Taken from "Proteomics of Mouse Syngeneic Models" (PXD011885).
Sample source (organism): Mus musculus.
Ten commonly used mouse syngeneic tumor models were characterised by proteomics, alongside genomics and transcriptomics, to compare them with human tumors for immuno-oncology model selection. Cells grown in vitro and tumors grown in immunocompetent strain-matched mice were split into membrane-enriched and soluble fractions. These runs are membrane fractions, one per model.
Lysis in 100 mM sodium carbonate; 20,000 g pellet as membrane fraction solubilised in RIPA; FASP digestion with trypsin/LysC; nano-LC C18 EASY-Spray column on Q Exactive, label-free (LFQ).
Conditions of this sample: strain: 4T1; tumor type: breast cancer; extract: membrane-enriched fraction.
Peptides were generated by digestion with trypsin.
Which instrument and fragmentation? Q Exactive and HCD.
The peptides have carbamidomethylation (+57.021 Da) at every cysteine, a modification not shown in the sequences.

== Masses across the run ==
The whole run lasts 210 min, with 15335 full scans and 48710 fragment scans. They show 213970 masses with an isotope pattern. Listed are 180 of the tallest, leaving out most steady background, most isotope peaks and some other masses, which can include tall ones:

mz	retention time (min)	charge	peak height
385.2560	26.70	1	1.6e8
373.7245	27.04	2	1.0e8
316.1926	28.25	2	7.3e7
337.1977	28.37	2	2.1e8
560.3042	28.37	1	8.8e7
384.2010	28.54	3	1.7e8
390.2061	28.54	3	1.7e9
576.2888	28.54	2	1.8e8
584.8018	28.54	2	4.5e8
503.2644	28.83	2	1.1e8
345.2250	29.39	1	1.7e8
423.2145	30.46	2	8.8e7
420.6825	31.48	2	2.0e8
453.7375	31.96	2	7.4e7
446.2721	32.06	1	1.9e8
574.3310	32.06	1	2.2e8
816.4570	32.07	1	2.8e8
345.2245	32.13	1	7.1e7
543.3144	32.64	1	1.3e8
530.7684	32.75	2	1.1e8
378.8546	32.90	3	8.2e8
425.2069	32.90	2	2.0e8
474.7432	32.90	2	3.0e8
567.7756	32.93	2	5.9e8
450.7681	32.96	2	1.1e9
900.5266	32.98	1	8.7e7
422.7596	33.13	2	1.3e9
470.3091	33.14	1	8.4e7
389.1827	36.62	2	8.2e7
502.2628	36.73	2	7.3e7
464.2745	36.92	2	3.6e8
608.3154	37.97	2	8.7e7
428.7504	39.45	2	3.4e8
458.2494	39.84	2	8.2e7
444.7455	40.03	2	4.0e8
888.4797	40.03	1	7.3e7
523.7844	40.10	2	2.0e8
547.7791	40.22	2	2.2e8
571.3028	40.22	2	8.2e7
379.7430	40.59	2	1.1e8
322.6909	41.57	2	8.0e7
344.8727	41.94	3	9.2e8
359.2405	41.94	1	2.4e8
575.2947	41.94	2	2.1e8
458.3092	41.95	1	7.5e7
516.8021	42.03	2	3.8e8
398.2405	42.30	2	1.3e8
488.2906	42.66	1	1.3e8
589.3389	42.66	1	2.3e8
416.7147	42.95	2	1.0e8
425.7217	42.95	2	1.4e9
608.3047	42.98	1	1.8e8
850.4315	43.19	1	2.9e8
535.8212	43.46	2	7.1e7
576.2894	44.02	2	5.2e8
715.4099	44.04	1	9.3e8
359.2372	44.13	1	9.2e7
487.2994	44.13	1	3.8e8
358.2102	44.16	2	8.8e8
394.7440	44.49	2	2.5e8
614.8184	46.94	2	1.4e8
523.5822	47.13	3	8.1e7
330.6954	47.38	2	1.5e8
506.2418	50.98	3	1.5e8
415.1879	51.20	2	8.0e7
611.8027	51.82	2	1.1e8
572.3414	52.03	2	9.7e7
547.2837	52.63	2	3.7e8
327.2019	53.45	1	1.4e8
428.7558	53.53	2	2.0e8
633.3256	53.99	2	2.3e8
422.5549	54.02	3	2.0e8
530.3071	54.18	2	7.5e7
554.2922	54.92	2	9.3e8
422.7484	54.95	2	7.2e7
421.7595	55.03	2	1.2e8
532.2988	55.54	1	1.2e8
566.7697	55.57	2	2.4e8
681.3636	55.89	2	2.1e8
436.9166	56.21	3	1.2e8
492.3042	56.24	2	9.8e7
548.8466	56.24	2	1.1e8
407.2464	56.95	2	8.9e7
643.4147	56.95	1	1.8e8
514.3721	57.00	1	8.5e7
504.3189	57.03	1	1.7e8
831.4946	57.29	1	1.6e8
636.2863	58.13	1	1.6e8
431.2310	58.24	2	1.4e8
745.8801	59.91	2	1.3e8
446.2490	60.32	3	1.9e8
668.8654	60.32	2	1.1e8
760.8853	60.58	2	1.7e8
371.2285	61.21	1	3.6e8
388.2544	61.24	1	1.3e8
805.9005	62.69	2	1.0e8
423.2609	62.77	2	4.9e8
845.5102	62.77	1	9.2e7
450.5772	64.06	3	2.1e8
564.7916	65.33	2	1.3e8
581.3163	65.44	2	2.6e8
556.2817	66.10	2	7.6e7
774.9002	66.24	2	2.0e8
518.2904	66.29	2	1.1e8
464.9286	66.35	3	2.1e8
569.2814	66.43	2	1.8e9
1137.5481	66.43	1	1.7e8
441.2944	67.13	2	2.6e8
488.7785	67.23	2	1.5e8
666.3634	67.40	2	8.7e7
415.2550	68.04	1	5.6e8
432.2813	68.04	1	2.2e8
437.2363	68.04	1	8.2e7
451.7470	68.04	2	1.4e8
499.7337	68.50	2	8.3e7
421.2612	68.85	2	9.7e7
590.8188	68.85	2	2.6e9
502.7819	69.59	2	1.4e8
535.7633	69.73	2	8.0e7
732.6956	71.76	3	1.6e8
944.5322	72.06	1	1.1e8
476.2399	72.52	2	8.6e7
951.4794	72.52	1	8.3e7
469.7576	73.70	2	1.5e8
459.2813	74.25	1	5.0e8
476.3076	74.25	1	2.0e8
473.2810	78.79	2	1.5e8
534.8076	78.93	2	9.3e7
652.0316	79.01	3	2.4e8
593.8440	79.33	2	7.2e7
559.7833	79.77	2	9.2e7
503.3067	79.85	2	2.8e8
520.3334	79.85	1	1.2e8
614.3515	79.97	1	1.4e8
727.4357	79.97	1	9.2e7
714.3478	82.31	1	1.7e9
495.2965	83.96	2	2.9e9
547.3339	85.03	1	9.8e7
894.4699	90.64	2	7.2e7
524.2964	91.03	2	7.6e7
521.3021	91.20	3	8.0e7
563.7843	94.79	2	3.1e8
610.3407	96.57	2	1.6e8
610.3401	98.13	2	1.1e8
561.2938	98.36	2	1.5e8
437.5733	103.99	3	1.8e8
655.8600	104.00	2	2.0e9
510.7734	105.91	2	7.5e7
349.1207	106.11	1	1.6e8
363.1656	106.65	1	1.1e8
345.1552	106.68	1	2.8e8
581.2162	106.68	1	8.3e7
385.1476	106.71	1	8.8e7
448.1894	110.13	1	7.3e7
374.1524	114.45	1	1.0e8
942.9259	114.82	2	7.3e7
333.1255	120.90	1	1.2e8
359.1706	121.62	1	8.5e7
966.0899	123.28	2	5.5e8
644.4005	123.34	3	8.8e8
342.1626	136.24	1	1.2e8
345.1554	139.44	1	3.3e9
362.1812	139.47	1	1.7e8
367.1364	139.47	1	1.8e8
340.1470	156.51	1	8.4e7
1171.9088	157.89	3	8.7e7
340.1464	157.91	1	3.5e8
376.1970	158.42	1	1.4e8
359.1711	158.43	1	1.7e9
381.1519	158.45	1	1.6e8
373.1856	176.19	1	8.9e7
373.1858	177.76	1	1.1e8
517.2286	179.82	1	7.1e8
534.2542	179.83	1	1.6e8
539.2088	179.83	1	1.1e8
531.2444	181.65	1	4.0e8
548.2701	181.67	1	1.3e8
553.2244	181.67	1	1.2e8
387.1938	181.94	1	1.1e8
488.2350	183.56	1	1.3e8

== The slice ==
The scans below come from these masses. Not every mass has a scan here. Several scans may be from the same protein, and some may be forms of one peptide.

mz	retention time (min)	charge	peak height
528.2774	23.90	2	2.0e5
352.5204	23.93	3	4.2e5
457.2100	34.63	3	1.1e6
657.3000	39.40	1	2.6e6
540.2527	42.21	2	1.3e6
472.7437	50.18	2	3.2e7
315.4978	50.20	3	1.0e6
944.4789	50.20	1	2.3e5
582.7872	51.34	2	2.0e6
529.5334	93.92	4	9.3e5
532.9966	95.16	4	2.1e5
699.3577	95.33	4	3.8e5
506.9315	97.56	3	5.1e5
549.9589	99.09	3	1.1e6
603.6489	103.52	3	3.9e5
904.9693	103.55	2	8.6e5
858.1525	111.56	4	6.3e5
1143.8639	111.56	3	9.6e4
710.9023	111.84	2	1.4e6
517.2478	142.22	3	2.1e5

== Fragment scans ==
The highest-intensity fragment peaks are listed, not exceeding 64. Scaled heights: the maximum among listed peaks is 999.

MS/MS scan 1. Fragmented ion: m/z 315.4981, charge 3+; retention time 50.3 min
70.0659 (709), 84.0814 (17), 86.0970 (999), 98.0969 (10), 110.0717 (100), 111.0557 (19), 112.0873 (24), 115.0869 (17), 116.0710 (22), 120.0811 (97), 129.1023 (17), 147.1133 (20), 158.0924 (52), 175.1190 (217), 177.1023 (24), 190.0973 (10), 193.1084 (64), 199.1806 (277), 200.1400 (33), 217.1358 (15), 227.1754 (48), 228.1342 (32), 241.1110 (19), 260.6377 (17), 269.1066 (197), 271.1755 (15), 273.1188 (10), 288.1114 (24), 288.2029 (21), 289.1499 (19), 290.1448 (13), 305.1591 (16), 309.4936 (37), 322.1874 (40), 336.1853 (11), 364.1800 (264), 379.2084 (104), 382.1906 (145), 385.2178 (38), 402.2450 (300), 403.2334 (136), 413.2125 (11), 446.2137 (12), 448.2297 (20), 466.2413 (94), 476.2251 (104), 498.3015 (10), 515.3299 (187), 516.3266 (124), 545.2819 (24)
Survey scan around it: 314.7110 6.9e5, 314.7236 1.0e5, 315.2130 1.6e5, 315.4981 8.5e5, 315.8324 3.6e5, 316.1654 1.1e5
Peaks accounted for: 70.0659 is immonium P; 86.0970 is immonium L/I; 110.0717 is immonium H; 112.0873 is immonium R-NH3; 120.0811 is immonium F; 158.0924 is y1-NH3; 175.1190 is y1; 241.1110 is a2; 269.1066 is b2; 305.1591 is y2-NH3; 309.4936 is parent-H2O+++; 322.1874 is y2; 364.1800 is b3-H2O; 379.2084 is y3; 382.1906 is b3; 448.2297 is y4-H2O; 466.2413 is y4; 545.2819 is y5-H2O
Best match: HMLPSGFR, probability 99%

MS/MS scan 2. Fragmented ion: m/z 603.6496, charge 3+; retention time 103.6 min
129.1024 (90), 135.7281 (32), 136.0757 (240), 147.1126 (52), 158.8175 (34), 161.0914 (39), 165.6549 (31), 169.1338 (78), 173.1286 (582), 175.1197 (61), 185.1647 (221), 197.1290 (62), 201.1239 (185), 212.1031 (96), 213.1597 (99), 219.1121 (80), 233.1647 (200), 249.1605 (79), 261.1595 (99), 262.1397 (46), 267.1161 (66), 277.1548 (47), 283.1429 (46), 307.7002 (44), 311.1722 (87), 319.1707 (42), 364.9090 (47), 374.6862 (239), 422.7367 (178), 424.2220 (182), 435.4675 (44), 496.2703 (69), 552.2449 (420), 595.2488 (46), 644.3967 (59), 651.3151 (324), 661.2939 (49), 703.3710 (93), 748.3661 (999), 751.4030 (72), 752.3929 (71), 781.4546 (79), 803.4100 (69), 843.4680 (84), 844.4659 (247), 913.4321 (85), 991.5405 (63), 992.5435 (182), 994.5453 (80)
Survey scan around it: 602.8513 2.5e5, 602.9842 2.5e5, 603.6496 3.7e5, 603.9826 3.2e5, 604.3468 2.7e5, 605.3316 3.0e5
Peaks accounted for: 129.1024 is y1-H2O; 136.0757 is immonium Y; 147.1126 is y1; 169.1338 is internal VP-CO; 185.1647 is internal LV-CO; 197.1290 is internal VP; 212.1031 is internal PN; 213.1597 is internal LV; 233.1647 is a2; 249.1605 is internal YL-CO; 261.1595 is b2; 277.1548 is internal YL; 311.1722 is internal PNV; 374.6862 is y7++; 424.2220 is b3; 552.2449 is y5; 651.3151 is y6; 748.3661 is y7; 751.4030 is b6
Best match: LFYLVDPNVPVGSCTK, probability 90%

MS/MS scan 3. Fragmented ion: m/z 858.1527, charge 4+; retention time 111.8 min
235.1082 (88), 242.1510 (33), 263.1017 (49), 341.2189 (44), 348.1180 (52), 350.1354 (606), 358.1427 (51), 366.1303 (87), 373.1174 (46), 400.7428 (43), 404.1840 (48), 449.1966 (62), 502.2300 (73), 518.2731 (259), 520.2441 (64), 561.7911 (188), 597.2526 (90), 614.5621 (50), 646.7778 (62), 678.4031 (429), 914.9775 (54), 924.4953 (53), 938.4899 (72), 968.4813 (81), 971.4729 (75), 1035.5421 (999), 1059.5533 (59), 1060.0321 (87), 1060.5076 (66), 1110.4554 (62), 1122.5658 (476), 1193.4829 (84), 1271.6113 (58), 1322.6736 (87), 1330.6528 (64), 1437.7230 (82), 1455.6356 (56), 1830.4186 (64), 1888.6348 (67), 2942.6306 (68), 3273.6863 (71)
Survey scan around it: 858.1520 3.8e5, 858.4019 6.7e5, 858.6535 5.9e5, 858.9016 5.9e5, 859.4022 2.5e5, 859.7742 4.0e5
Peaks accounted for: 235.1082 is b2; 263.1017 is internal FD; 348.1180 is internal YDS-H2O; 350.1354 is b3; 358.1427 is internal PME; 366.1303 is internal YDS; 373.1174 is internal PCD; 449.1966 is b4; 502.2300 is b5-H2O; 518.2731 is y9++; 520.2441 is b5; 561.7911 is y10++; 678.4031 is y6; 938.4899 is y8; 1035.5421 is y9; 1122.5658 is y10; 1322.6736 is y12; 1437.7230 is y13
Best match: SFDVAPCDEHGSDLVTVYDSLSPMEPHAVVR, probability 90%

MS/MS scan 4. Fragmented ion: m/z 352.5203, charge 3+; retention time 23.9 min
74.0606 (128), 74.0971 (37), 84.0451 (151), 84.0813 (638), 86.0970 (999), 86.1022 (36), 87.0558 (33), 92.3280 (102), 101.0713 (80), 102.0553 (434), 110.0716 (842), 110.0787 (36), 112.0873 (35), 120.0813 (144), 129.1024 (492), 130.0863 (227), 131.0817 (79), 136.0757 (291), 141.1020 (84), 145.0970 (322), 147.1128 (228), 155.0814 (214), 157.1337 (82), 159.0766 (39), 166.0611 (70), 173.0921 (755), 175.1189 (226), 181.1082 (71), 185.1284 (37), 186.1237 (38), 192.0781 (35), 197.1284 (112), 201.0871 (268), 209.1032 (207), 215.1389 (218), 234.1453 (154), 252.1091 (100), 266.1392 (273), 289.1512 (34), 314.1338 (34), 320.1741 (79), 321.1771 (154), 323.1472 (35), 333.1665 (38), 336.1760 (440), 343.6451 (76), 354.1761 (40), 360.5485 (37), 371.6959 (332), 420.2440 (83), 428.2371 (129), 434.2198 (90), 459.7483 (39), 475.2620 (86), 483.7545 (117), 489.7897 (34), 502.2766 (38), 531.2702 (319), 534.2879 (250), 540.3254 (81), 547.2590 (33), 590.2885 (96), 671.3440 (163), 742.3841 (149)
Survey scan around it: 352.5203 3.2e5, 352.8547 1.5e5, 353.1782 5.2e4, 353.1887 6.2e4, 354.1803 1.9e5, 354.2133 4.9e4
Peaks accounted for: 74.0606 is y1++; 84.0451 is immonium E-H2O; 84.0813 is immonium K-NH3; 86.0970 is immonium L/I; 87.0558 is immonium N; 102.0553 is immonium E; 110.0716 is immonium H; 129.1024 is y1-H2O; 130.0863 is y1-NH3; 147.1128 is y1; 157.1337 is internal IA-CO; 173.0921 is a2; 181.1082 is internal AH-CO; 185.1284 is internal IA; 201.0871 is b2; 209.1032 is internal AH; 234.1453 is y2; 252.1091 is internal HN; 321.1771 is y3; 323.1472 is internal AHN; 336.1760 is y6++; 371.6959 is y7++; 420.2440 is y4; 428.2371 is y8++; 483.7545 is y9-H2O++; 534.2879 is y5; 671.3440 is y6; 742.3841 is y7
Best match: AEIAHNVSSK, probability 99%

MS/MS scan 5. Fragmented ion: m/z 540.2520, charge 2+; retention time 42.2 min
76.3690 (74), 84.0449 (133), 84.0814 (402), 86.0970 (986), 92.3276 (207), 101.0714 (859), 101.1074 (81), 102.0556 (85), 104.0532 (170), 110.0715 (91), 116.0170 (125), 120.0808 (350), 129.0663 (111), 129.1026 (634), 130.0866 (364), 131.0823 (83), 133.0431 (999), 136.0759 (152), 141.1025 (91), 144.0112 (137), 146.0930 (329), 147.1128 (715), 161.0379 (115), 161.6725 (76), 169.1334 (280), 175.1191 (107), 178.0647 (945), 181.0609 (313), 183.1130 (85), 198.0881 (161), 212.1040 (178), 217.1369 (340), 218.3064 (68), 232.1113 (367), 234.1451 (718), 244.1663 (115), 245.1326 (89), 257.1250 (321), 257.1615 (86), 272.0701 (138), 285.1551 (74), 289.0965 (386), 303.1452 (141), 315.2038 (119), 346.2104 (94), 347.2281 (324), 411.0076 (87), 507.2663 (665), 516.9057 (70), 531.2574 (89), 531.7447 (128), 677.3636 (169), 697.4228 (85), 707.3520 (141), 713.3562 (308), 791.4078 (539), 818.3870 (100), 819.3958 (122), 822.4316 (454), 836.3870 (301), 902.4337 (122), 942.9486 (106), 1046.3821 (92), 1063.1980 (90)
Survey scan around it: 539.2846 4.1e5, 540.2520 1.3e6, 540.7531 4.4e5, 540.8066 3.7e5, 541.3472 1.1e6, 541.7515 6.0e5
Peaks accounted for: 84.0449 is immonium Q-NH3; 84.0814 is immonium K-NH3; 86.0970 is immonium L/I; 101.0714 is immonium Q; 101.1074 is immonium K; 129.1026 is y1-H2O; 130.0866 is y1-NH3; 133.0431 is a1; 147.1128 is y1; 234.1451 is y2; 272.0701 is b2-NH3; 285.1551 is internal NGL; 289.0965 is b2; 347.2281 is y3; 677.3636 is y6; 791.4078 is y7; 902.4337 is y8-NH3
Best match: CQNGLCLSK, probability 99%

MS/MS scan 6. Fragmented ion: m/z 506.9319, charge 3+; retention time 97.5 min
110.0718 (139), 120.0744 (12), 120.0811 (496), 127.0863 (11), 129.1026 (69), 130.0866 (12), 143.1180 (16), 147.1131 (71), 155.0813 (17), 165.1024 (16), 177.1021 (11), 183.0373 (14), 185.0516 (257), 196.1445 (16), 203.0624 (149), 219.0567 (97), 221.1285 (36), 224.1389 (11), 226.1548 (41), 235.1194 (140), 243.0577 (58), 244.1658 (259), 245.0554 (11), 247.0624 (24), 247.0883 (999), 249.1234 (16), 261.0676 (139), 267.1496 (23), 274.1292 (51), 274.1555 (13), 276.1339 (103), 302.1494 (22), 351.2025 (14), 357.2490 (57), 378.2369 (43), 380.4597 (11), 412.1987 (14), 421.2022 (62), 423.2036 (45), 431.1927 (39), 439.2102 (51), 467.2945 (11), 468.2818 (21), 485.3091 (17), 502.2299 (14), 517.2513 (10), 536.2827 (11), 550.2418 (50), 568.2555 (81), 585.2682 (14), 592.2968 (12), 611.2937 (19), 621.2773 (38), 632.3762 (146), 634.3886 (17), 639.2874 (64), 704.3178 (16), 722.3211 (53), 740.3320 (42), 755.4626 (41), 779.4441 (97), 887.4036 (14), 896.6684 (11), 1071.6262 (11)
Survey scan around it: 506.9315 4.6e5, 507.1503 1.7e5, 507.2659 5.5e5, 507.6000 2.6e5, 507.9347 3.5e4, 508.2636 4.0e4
Peaks accounted for: 110.0718 is immonium H; 120.0811 is immonium F; 127.0863 is internal PG-CO; 129.1026 is y1-H2O; 130.0866 is y1-NH3; 147.1131 is y1; 155.0813 is internal PG; 221.1285 is internal TF-CO; 226.1548 is y2-H2O; 235.1194 is b2; 244.1658 is y2; 249.1234 is internal TF; 274.1292 is b3-H2O; 276.1339 is internal FQ; 302.1494 is internal PGF; 357.2490 is y3; 421.2022 is b4-H2O; 423.2036 is internal FFQ; 431.1927 is internal PGFE; 439.2102 is b4; 467.2945 is y4-H2O; 468.2818 is y4-NH3; 485.3091 is y4; 502.2299 is internal PGFEA; 536.2827 is internal FFQL; 550.2418 is b5-H2O; 568.2555 is b5; 611.2937 is a6; 621.2773 is b6-H2O; 632.3762 is y5; 639.2874 is b6; 722.3211 is b7-H2O; 740.3320 is b7; 779.4441 is y6; 887.4036 is b8
Best match: HPGFEATFFQLPK, probability 99%

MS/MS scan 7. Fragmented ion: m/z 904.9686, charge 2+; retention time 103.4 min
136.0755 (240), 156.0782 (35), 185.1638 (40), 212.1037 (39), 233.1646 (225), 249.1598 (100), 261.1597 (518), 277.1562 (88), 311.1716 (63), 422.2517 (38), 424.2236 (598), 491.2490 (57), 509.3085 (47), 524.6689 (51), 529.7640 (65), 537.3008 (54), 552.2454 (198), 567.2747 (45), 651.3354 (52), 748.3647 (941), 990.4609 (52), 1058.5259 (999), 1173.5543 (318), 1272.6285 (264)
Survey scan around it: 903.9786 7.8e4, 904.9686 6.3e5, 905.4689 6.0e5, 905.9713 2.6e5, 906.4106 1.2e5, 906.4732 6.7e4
Same neutral mass as scan 2, in a different charge state and at about the same time. The peaks in common include that scan's b2, b3, y5 and y7.
Peaks accounted for: 136.0755 is immonium Y; 212.1037 is internal PN; 233.1646 is a2; 249.1598 is internal YL-CO; 261.1597 is b2; 277.1562 is internal YL; 311.1716 is internal PNV; 424.2236 is b3; 491.2490 is internal YLVD; 509.3085 is a4; 529.7640 is y10++; 537.3008 is b4; 552.2454 is y5; 748.3647 is y7; 1058.5259 is y10; 1173.5543 is y11; 1272.6285 is y12
Best match: LFYLVDPNVPVGSCTK, probability 90%

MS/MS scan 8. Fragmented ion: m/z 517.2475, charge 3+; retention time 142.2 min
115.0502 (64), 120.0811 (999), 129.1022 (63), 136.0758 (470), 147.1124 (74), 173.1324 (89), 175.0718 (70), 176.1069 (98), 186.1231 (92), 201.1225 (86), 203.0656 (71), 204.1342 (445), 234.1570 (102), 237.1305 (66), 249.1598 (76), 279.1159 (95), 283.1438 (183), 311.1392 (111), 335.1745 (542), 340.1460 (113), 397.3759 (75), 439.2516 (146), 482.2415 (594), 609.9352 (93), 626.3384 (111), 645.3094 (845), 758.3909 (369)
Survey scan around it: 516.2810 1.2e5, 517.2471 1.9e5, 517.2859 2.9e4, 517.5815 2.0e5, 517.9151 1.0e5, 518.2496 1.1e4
Peaks accounted for: 120.0811 is immonium F; 129.1022 is y1-H2O; 136.0758 is immonium Y; 147.1124 is y1; 175.0718 is a2; 186.1231 is y2-H2O; 203.0656 is b2; 204.1342 is y2; 279.1159 is internal FM; 283.1438 is internal YF-CO; 311.1392 is internal YF; 335.1745 is y3; 482.2415 is y4; 645.3094 is y5; 758.3909 is y6
Best match: SDLEEAFLYFMGK, probability 99%

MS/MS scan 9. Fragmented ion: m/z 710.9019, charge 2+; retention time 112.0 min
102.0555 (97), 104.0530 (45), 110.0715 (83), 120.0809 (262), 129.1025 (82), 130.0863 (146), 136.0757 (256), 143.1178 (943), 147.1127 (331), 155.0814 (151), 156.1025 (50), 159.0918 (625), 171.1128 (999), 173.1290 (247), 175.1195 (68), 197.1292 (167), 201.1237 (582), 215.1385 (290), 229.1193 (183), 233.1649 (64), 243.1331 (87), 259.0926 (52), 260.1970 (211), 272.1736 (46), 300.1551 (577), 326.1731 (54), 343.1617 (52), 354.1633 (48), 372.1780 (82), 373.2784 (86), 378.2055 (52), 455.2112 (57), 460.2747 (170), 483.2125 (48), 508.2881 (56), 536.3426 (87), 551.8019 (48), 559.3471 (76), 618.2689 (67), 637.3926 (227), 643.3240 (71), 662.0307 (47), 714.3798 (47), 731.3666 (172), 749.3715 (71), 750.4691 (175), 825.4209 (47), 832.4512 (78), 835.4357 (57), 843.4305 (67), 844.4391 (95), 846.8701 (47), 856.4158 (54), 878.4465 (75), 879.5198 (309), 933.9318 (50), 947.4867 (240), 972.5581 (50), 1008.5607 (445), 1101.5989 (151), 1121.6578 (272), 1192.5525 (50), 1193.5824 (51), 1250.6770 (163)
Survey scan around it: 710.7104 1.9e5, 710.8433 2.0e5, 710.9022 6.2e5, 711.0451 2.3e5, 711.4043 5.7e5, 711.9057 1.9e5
Peaks accounted for: 102.0555 is immonium E; 129.1025 is y1-H2O; 130.0863 is y1-NH3; 136.0757 is immonium Y; 143.1178 is a2; 147.1127 is y1; 171.1128 is b2; 197.1292 is internal LT-H2O; 201.1237 is internal VE-CO; 215.1385 is internal LT; 229.1193 is internal VE; 243.1331 is internal EI; 259.0926 is internal EE; 260.1970 is y2; 300.1551 is b3; 354.1633 is internal EIE-H2O; 372.1780 is internal EIE; 373.2784 is y3; 536.3426 is y4; 637.3926 is y5; 750.4691 is y6; 879.5198 is y7; 1008.5607 is y8; 1250.6770 is y10
Best match: AVEIEELTYIIK, probability 99%

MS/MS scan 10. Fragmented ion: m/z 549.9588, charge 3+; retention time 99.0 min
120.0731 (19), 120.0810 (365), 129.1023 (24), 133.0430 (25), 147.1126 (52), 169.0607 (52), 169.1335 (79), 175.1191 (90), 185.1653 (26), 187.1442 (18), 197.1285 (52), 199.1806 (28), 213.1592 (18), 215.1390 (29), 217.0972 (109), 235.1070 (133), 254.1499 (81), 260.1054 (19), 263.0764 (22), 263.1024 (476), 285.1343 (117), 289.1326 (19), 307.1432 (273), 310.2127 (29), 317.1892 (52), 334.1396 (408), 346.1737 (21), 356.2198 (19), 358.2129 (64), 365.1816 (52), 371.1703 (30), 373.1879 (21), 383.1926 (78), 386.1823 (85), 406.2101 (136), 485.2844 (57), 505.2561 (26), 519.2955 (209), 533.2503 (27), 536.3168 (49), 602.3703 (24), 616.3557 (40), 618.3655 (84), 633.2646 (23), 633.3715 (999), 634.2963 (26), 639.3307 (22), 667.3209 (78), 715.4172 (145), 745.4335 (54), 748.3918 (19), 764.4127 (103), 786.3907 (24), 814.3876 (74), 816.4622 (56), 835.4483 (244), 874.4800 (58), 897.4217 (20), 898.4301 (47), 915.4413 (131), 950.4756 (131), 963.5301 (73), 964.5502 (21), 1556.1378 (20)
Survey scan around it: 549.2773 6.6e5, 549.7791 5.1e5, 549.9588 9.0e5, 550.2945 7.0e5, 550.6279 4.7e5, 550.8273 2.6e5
Peaks accounted for: 120.0810 is immonium F; 129.1023 is y1-H2O; 133.0430 is immonium C(cam); 147.1126 is y1; 169.0607 is b2-H2O; 289.1326 is y2-H2O; 307.1432 is y2; 310.2127 is internal PVL; 346.1737 is internal FTP; 358.2129 is y6++; 373.1879 is internal LVC; 383.1926 is b4-H2O; 386.1823 is internal TFH; 406.2101 is y3; 519.2955 is y4; 533.2503 is internal TFHF; 618.3655 is y5; 667.3209 is b6-H2O; 715.4172 is y6; 814.3876 is b7-H2O; 816.4622 is y7; 915.4413 is b8-H2O; 963.5301 is y8
Best match: EGITFHFTPVLVCK, probability 99%
Likely also present: FDAMPFTLR [z=2] - 175.1191 is y1; 263.1024 is b2; 334.1396 is b3; 536.3168 is y4; 633.3715 is y5; 764.4127 is y6; 835.4483 is y7; 950.4756 is y8

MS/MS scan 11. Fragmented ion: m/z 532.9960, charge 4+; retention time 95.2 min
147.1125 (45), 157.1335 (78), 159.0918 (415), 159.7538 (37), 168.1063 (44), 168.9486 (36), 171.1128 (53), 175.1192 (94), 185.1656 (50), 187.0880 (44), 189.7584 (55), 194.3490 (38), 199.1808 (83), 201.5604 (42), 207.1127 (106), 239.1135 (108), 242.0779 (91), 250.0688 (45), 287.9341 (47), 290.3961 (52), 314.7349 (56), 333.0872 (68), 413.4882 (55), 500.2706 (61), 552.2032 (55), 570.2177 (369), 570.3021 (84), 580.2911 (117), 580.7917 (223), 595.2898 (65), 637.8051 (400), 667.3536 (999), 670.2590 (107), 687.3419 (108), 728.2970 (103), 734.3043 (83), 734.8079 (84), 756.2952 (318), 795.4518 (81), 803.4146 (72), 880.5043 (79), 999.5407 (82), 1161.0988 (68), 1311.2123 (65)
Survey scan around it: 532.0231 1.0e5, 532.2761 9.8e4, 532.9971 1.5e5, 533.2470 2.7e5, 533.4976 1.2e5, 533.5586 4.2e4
Peaks accounted for: 159.0918 is immonium W; 175.1192 is y1; 239.1135 is b2; 333.0872 is internal DCG; 500.2706 is y8++; 552.2032 is b5-H2O; 570.2177 is b5; 570.3021 is y4; 580.2911 is y9++; 637.8051 is y10++; 667.3536 is y5; 687.3419 is y11++; 728.2970 is a6; 756.2952 is b6; 795.4518 is y6; 999.5407 is y8
Best match: HTSEDWVDCGFKPTFFR, probability 99%

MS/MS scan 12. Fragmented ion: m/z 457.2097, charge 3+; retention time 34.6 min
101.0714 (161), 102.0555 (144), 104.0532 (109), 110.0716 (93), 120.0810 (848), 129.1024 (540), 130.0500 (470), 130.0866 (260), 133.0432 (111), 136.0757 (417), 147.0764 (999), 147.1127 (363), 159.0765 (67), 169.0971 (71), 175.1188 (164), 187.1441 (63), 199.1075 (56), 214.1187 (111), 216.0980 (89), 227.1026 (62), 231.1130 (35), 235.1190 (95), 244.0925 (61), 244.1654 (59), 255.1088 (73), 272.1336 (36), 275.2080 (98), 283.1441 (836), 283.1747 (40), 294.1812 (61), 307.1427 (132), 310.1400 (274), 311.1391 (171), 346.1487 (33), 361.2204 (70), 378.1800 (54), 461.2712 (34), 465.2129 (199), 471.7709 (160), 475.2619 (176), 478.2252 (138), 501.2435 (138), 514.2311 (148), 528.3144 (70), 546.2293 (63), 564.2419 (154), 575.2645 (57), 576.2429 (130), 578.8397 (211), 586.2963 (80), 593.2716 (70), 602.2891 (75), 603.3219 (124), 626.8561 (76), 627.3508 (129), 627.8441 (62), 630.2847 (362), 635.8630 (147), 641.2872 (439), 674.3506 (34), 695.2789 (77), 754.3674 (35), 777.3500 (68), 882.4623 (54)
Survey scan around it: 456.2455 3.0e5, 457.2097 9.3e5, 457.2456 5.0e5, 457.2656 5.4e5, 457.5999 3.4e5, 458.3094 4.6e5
Peaks accounted for: 101.0714 is immonium Q; 102.0555 is immonium E; 120.0810 is immonium F; 129.1024 is y1-H2O; 130.0866 is y1-NH3; 133.0432 is immonium C(cam); 147.1127 is y1; 255.1088 is b2-NH3; 272.1336 is b2; 307.1427 is y2; 378.1800 is y3; 465.2129 is y4; 501.2435 is b4; 575.2645 is y5-H2O; 576.2429 is y5-NH3; 593.2716 is y5; 602.2891 is a5; 630.2847 is b5; 777.3500 is b6
Best match: DRTQEFQSACK, probability 99%
Likely also present: HPEAEMAQNSVR [z=3] - 175.1188 is y1; 235.1190 is b2; 361.2204 is y3; 475.2619 is y4; 564.2419 is b5; 603.3219 is y5; 695.2789 is b6

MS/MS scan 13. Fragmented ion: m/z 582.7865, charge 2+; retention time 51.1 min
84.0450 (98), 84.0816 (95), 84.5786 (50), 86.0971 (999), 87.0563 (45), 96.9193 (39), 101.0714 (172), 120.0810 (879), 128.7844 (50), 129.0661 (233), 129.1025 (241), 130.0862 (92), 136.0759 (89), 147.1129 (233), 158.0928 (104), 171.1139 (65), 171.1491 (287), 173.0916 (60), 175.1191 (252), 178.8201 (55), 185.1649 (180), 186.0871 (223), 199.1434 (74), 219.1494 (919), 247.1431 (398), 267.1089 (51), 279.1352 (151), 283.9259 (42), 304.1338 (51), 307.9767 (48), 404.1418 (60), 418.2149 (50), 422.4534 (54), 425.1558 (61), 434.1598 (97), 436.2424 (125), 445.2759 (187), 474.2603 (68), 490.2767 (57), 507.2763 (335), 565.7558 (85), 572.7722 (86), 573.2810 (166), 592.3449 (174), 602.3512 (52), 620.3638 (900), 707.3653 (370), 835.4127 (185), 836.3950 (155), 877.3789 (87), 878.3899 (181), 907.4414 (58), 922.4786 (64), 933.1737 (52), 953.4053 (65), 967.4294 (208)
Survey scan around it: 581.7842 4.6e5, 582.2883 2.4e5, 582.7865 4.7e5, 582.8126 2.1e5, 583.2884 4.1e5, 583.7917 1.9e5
Peaks accounted for: 84.0450 is immonium Q-NH3; 84.0816 is immonium K-NH3; 86.0971 is immonium L/I; 101.0714 is a2; 120.0810 is immonium F; 129.0661 is b2; 129.1025 is y1-H2O; 130.0862 is y1-NH3; 147.1129 is y1; 158.0928 is a3; 186.0871 is b3; 418.2149 is y8++; 445.2759 is y5; 592.3449 is y6; 707.3653 is y7
Best match: AGGGSQDFGAGLK, probability 99%

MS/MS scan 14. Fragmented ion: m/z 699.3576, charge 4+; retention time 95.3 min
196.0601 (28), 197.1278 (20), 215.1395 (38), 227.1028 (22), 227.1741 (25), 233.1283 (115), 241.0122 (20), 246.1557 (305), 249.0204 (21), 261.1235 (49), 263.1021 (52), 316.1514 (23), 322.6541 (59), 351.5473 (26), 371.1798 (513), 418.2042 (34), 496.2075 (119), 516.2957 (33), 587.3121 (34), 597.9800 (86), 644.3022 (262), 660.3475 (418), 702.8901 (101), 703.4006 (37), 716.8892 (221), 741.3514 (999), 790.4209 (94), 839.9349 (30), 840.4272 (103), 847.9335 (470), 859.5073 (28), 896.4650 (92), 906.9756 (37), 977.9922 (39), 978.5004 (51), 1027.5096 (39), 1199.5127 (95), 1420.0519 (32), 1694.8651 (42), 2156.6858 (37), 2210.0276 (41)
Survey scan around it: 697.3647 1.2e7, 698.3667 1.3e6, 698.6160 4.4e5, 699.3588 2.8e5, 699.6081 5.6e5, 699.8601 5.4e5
Peaks accounted for: 197.1278 is internal VP; 215.1395 is a2; 227.1028 is internal PE; 233.1283 is internal PY-CO; 246.1557 is y2; 261.1235 is internal PY; 263.1021 is internal FD; 322.6541 is y6++; 371.1798 is y7++; 418.2042 is y4; 587.3121 is b10-H2O++; 597.9800 is b16+++; 644.3022 is y6; 660.3475 is b12++; 716.8892 is b13++; 741.3514 is y7; 790.4209 is b14++; 840.4272 is y8; 847.9335 is b15++; 859.5073 is b7; 896.4650 is b16++; 977.9922 is b17++; 978.5004 is b17++ M+1; 1694.8651 is b15
Best match: LERPIHLACTAGIFDPYVPPEGDAR, probability 90%

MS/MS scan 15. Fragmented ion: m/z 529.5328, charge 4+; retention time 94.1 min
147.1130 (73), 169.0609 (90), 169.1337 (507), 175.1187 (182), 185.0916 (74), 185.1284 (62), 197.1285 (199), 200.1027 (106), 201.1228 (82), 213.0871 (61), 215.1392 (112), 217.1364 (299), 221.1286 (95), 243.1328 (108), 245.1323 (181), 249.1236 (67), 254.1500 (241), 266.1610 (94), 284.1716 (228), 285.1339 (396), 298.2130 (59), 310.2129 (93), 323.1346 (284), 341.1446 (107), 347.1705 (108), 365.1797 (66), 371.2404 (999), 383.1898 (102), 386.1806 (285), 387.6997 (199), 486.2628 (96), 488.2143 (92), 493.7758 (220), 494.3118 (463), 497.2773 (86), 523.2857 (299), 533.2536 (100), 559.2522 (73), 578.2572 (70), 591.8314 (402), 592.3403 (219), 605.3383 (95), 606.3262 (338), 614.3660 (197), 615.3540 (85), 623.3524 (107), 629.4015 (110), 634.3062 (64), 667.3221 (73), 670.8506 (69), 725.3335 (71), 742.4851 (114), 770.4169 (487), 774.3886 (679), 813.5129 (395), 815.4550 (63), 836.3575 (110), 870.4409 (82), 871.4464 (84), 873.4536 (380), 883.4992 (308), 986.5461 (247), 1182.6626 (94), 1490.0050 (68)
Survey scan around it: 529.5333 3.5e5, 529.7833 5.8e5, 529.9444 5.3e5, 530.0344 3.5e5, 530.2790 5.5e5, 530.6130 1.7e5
Relative to scan 10, this peptide measures about 467.25 Da heavier. Moved by the same mass: that scan's y1 to 614.3660 (y5 here), y2 to 774.3886 (y6 here), y3 to 873.4536 (y7 here), y4 to 986.5461 (y8 here), y6 to 1182.6626 (y10 here).
Peaks accounted for: 169.0609 is b2-H2O; 175.1187 is y1; 310.2129 is internal PVL; 371.2404 is y3; 383.1898 is b4-H2O; 386.1806 is internal TFH; 387.6997 is y6++; 486.2628 is y4; 493.7758 is y8++; 523.2857 is y13+++; 533.2536 is internal TFHF; 591.8314 is y10++; 614.3660 is y5; 667.3221 is b6-H2O; 774.3886 is y6; 873.4536 is y7; 986.5461 is y8; 1182.6626 is y10
Best match: EGITFHFTPVLVCKDPVR, probability 99%

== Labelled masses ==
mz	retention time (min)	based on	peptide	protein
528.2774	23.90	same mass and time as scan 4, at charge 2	AEIAHNVSSK	Rpl32 (or a close relative)
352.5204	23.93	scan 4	AEIAHNVSSK	Rpl32 (or a close relative)
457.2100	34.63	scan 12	DRTQEFQSACK	Stx5
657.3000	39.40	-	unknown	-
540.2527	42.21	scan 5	CQNGLCLSK	St14
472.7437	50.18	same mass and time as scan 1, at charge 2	HMLPSGFR	Rpl32
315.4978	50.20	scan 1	HMLPSGFR	Rpl32
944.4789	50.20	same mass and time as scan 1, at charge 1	HMLPSGFR	Rpl32
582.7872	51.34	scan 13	AGGGSQDFGAGLK	St14
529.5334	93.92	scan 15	EGITFHFTPVLVCKDPVR	Adpgk
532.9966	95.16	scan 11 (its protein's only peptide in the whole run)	HTSEDWVDCGFKPTFFR	Gpam (rests on one peptide)
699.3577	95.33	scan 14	LERPIHLACTAGIFDPYVPPEGDAR	Mrpl45
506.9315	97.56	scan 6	HPGFEATFFQLPK	St14
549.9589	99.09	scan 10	EGITFHFTPVLVCK	Adpgk
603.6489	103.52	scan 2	LFYLVDPNVPVGSCTK	St14
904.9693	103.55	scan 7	LFYLVDPNVPVGSCTK	St14
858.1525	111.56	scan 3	SFDVAPCDEHGSDLVTVYDSLSPMEPHAVVR	St14
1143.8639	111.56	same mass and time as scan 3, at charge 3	SFDVAPCDEHGSDLVTVYDSLSPMEPHAVVR	St14
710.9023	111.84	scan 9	AVEIEELTYIIK	Stx5
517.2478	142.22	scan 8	SDLEEAFLYFMGK	Adpgk

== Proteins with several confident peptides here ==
- Scans 1 and 4: 2 peptides of Large ribosomal subunit protein eL32 (Rpl32, P62911). These scans cover residues 68-75 and 97-106 of its 135 residues. 1 of the peptides could also come from a close relative.
- Scans 2, 3, 5, 6, 7 and 13: 5 peptides of Suppressor of tumorigenicity 14 protein homolog (St14, P56677). These scans cover residues 9-21, 262-292, 324-336, 384-399 and 574-582 of its 855 residues.
- Scans 8, 10 and 15: 3 peptides of ADP-dependent glucokinase (Adpgk, Q8VDL4). These scans cover residues 113-125 and 458-475 of its 496 residues.
- Scans 9 and 12: 2 peptides of Syntaxin-5 (Stx5, Q8K1E0). These scans cover residues 59-69 and 129-140 of its 355 residues.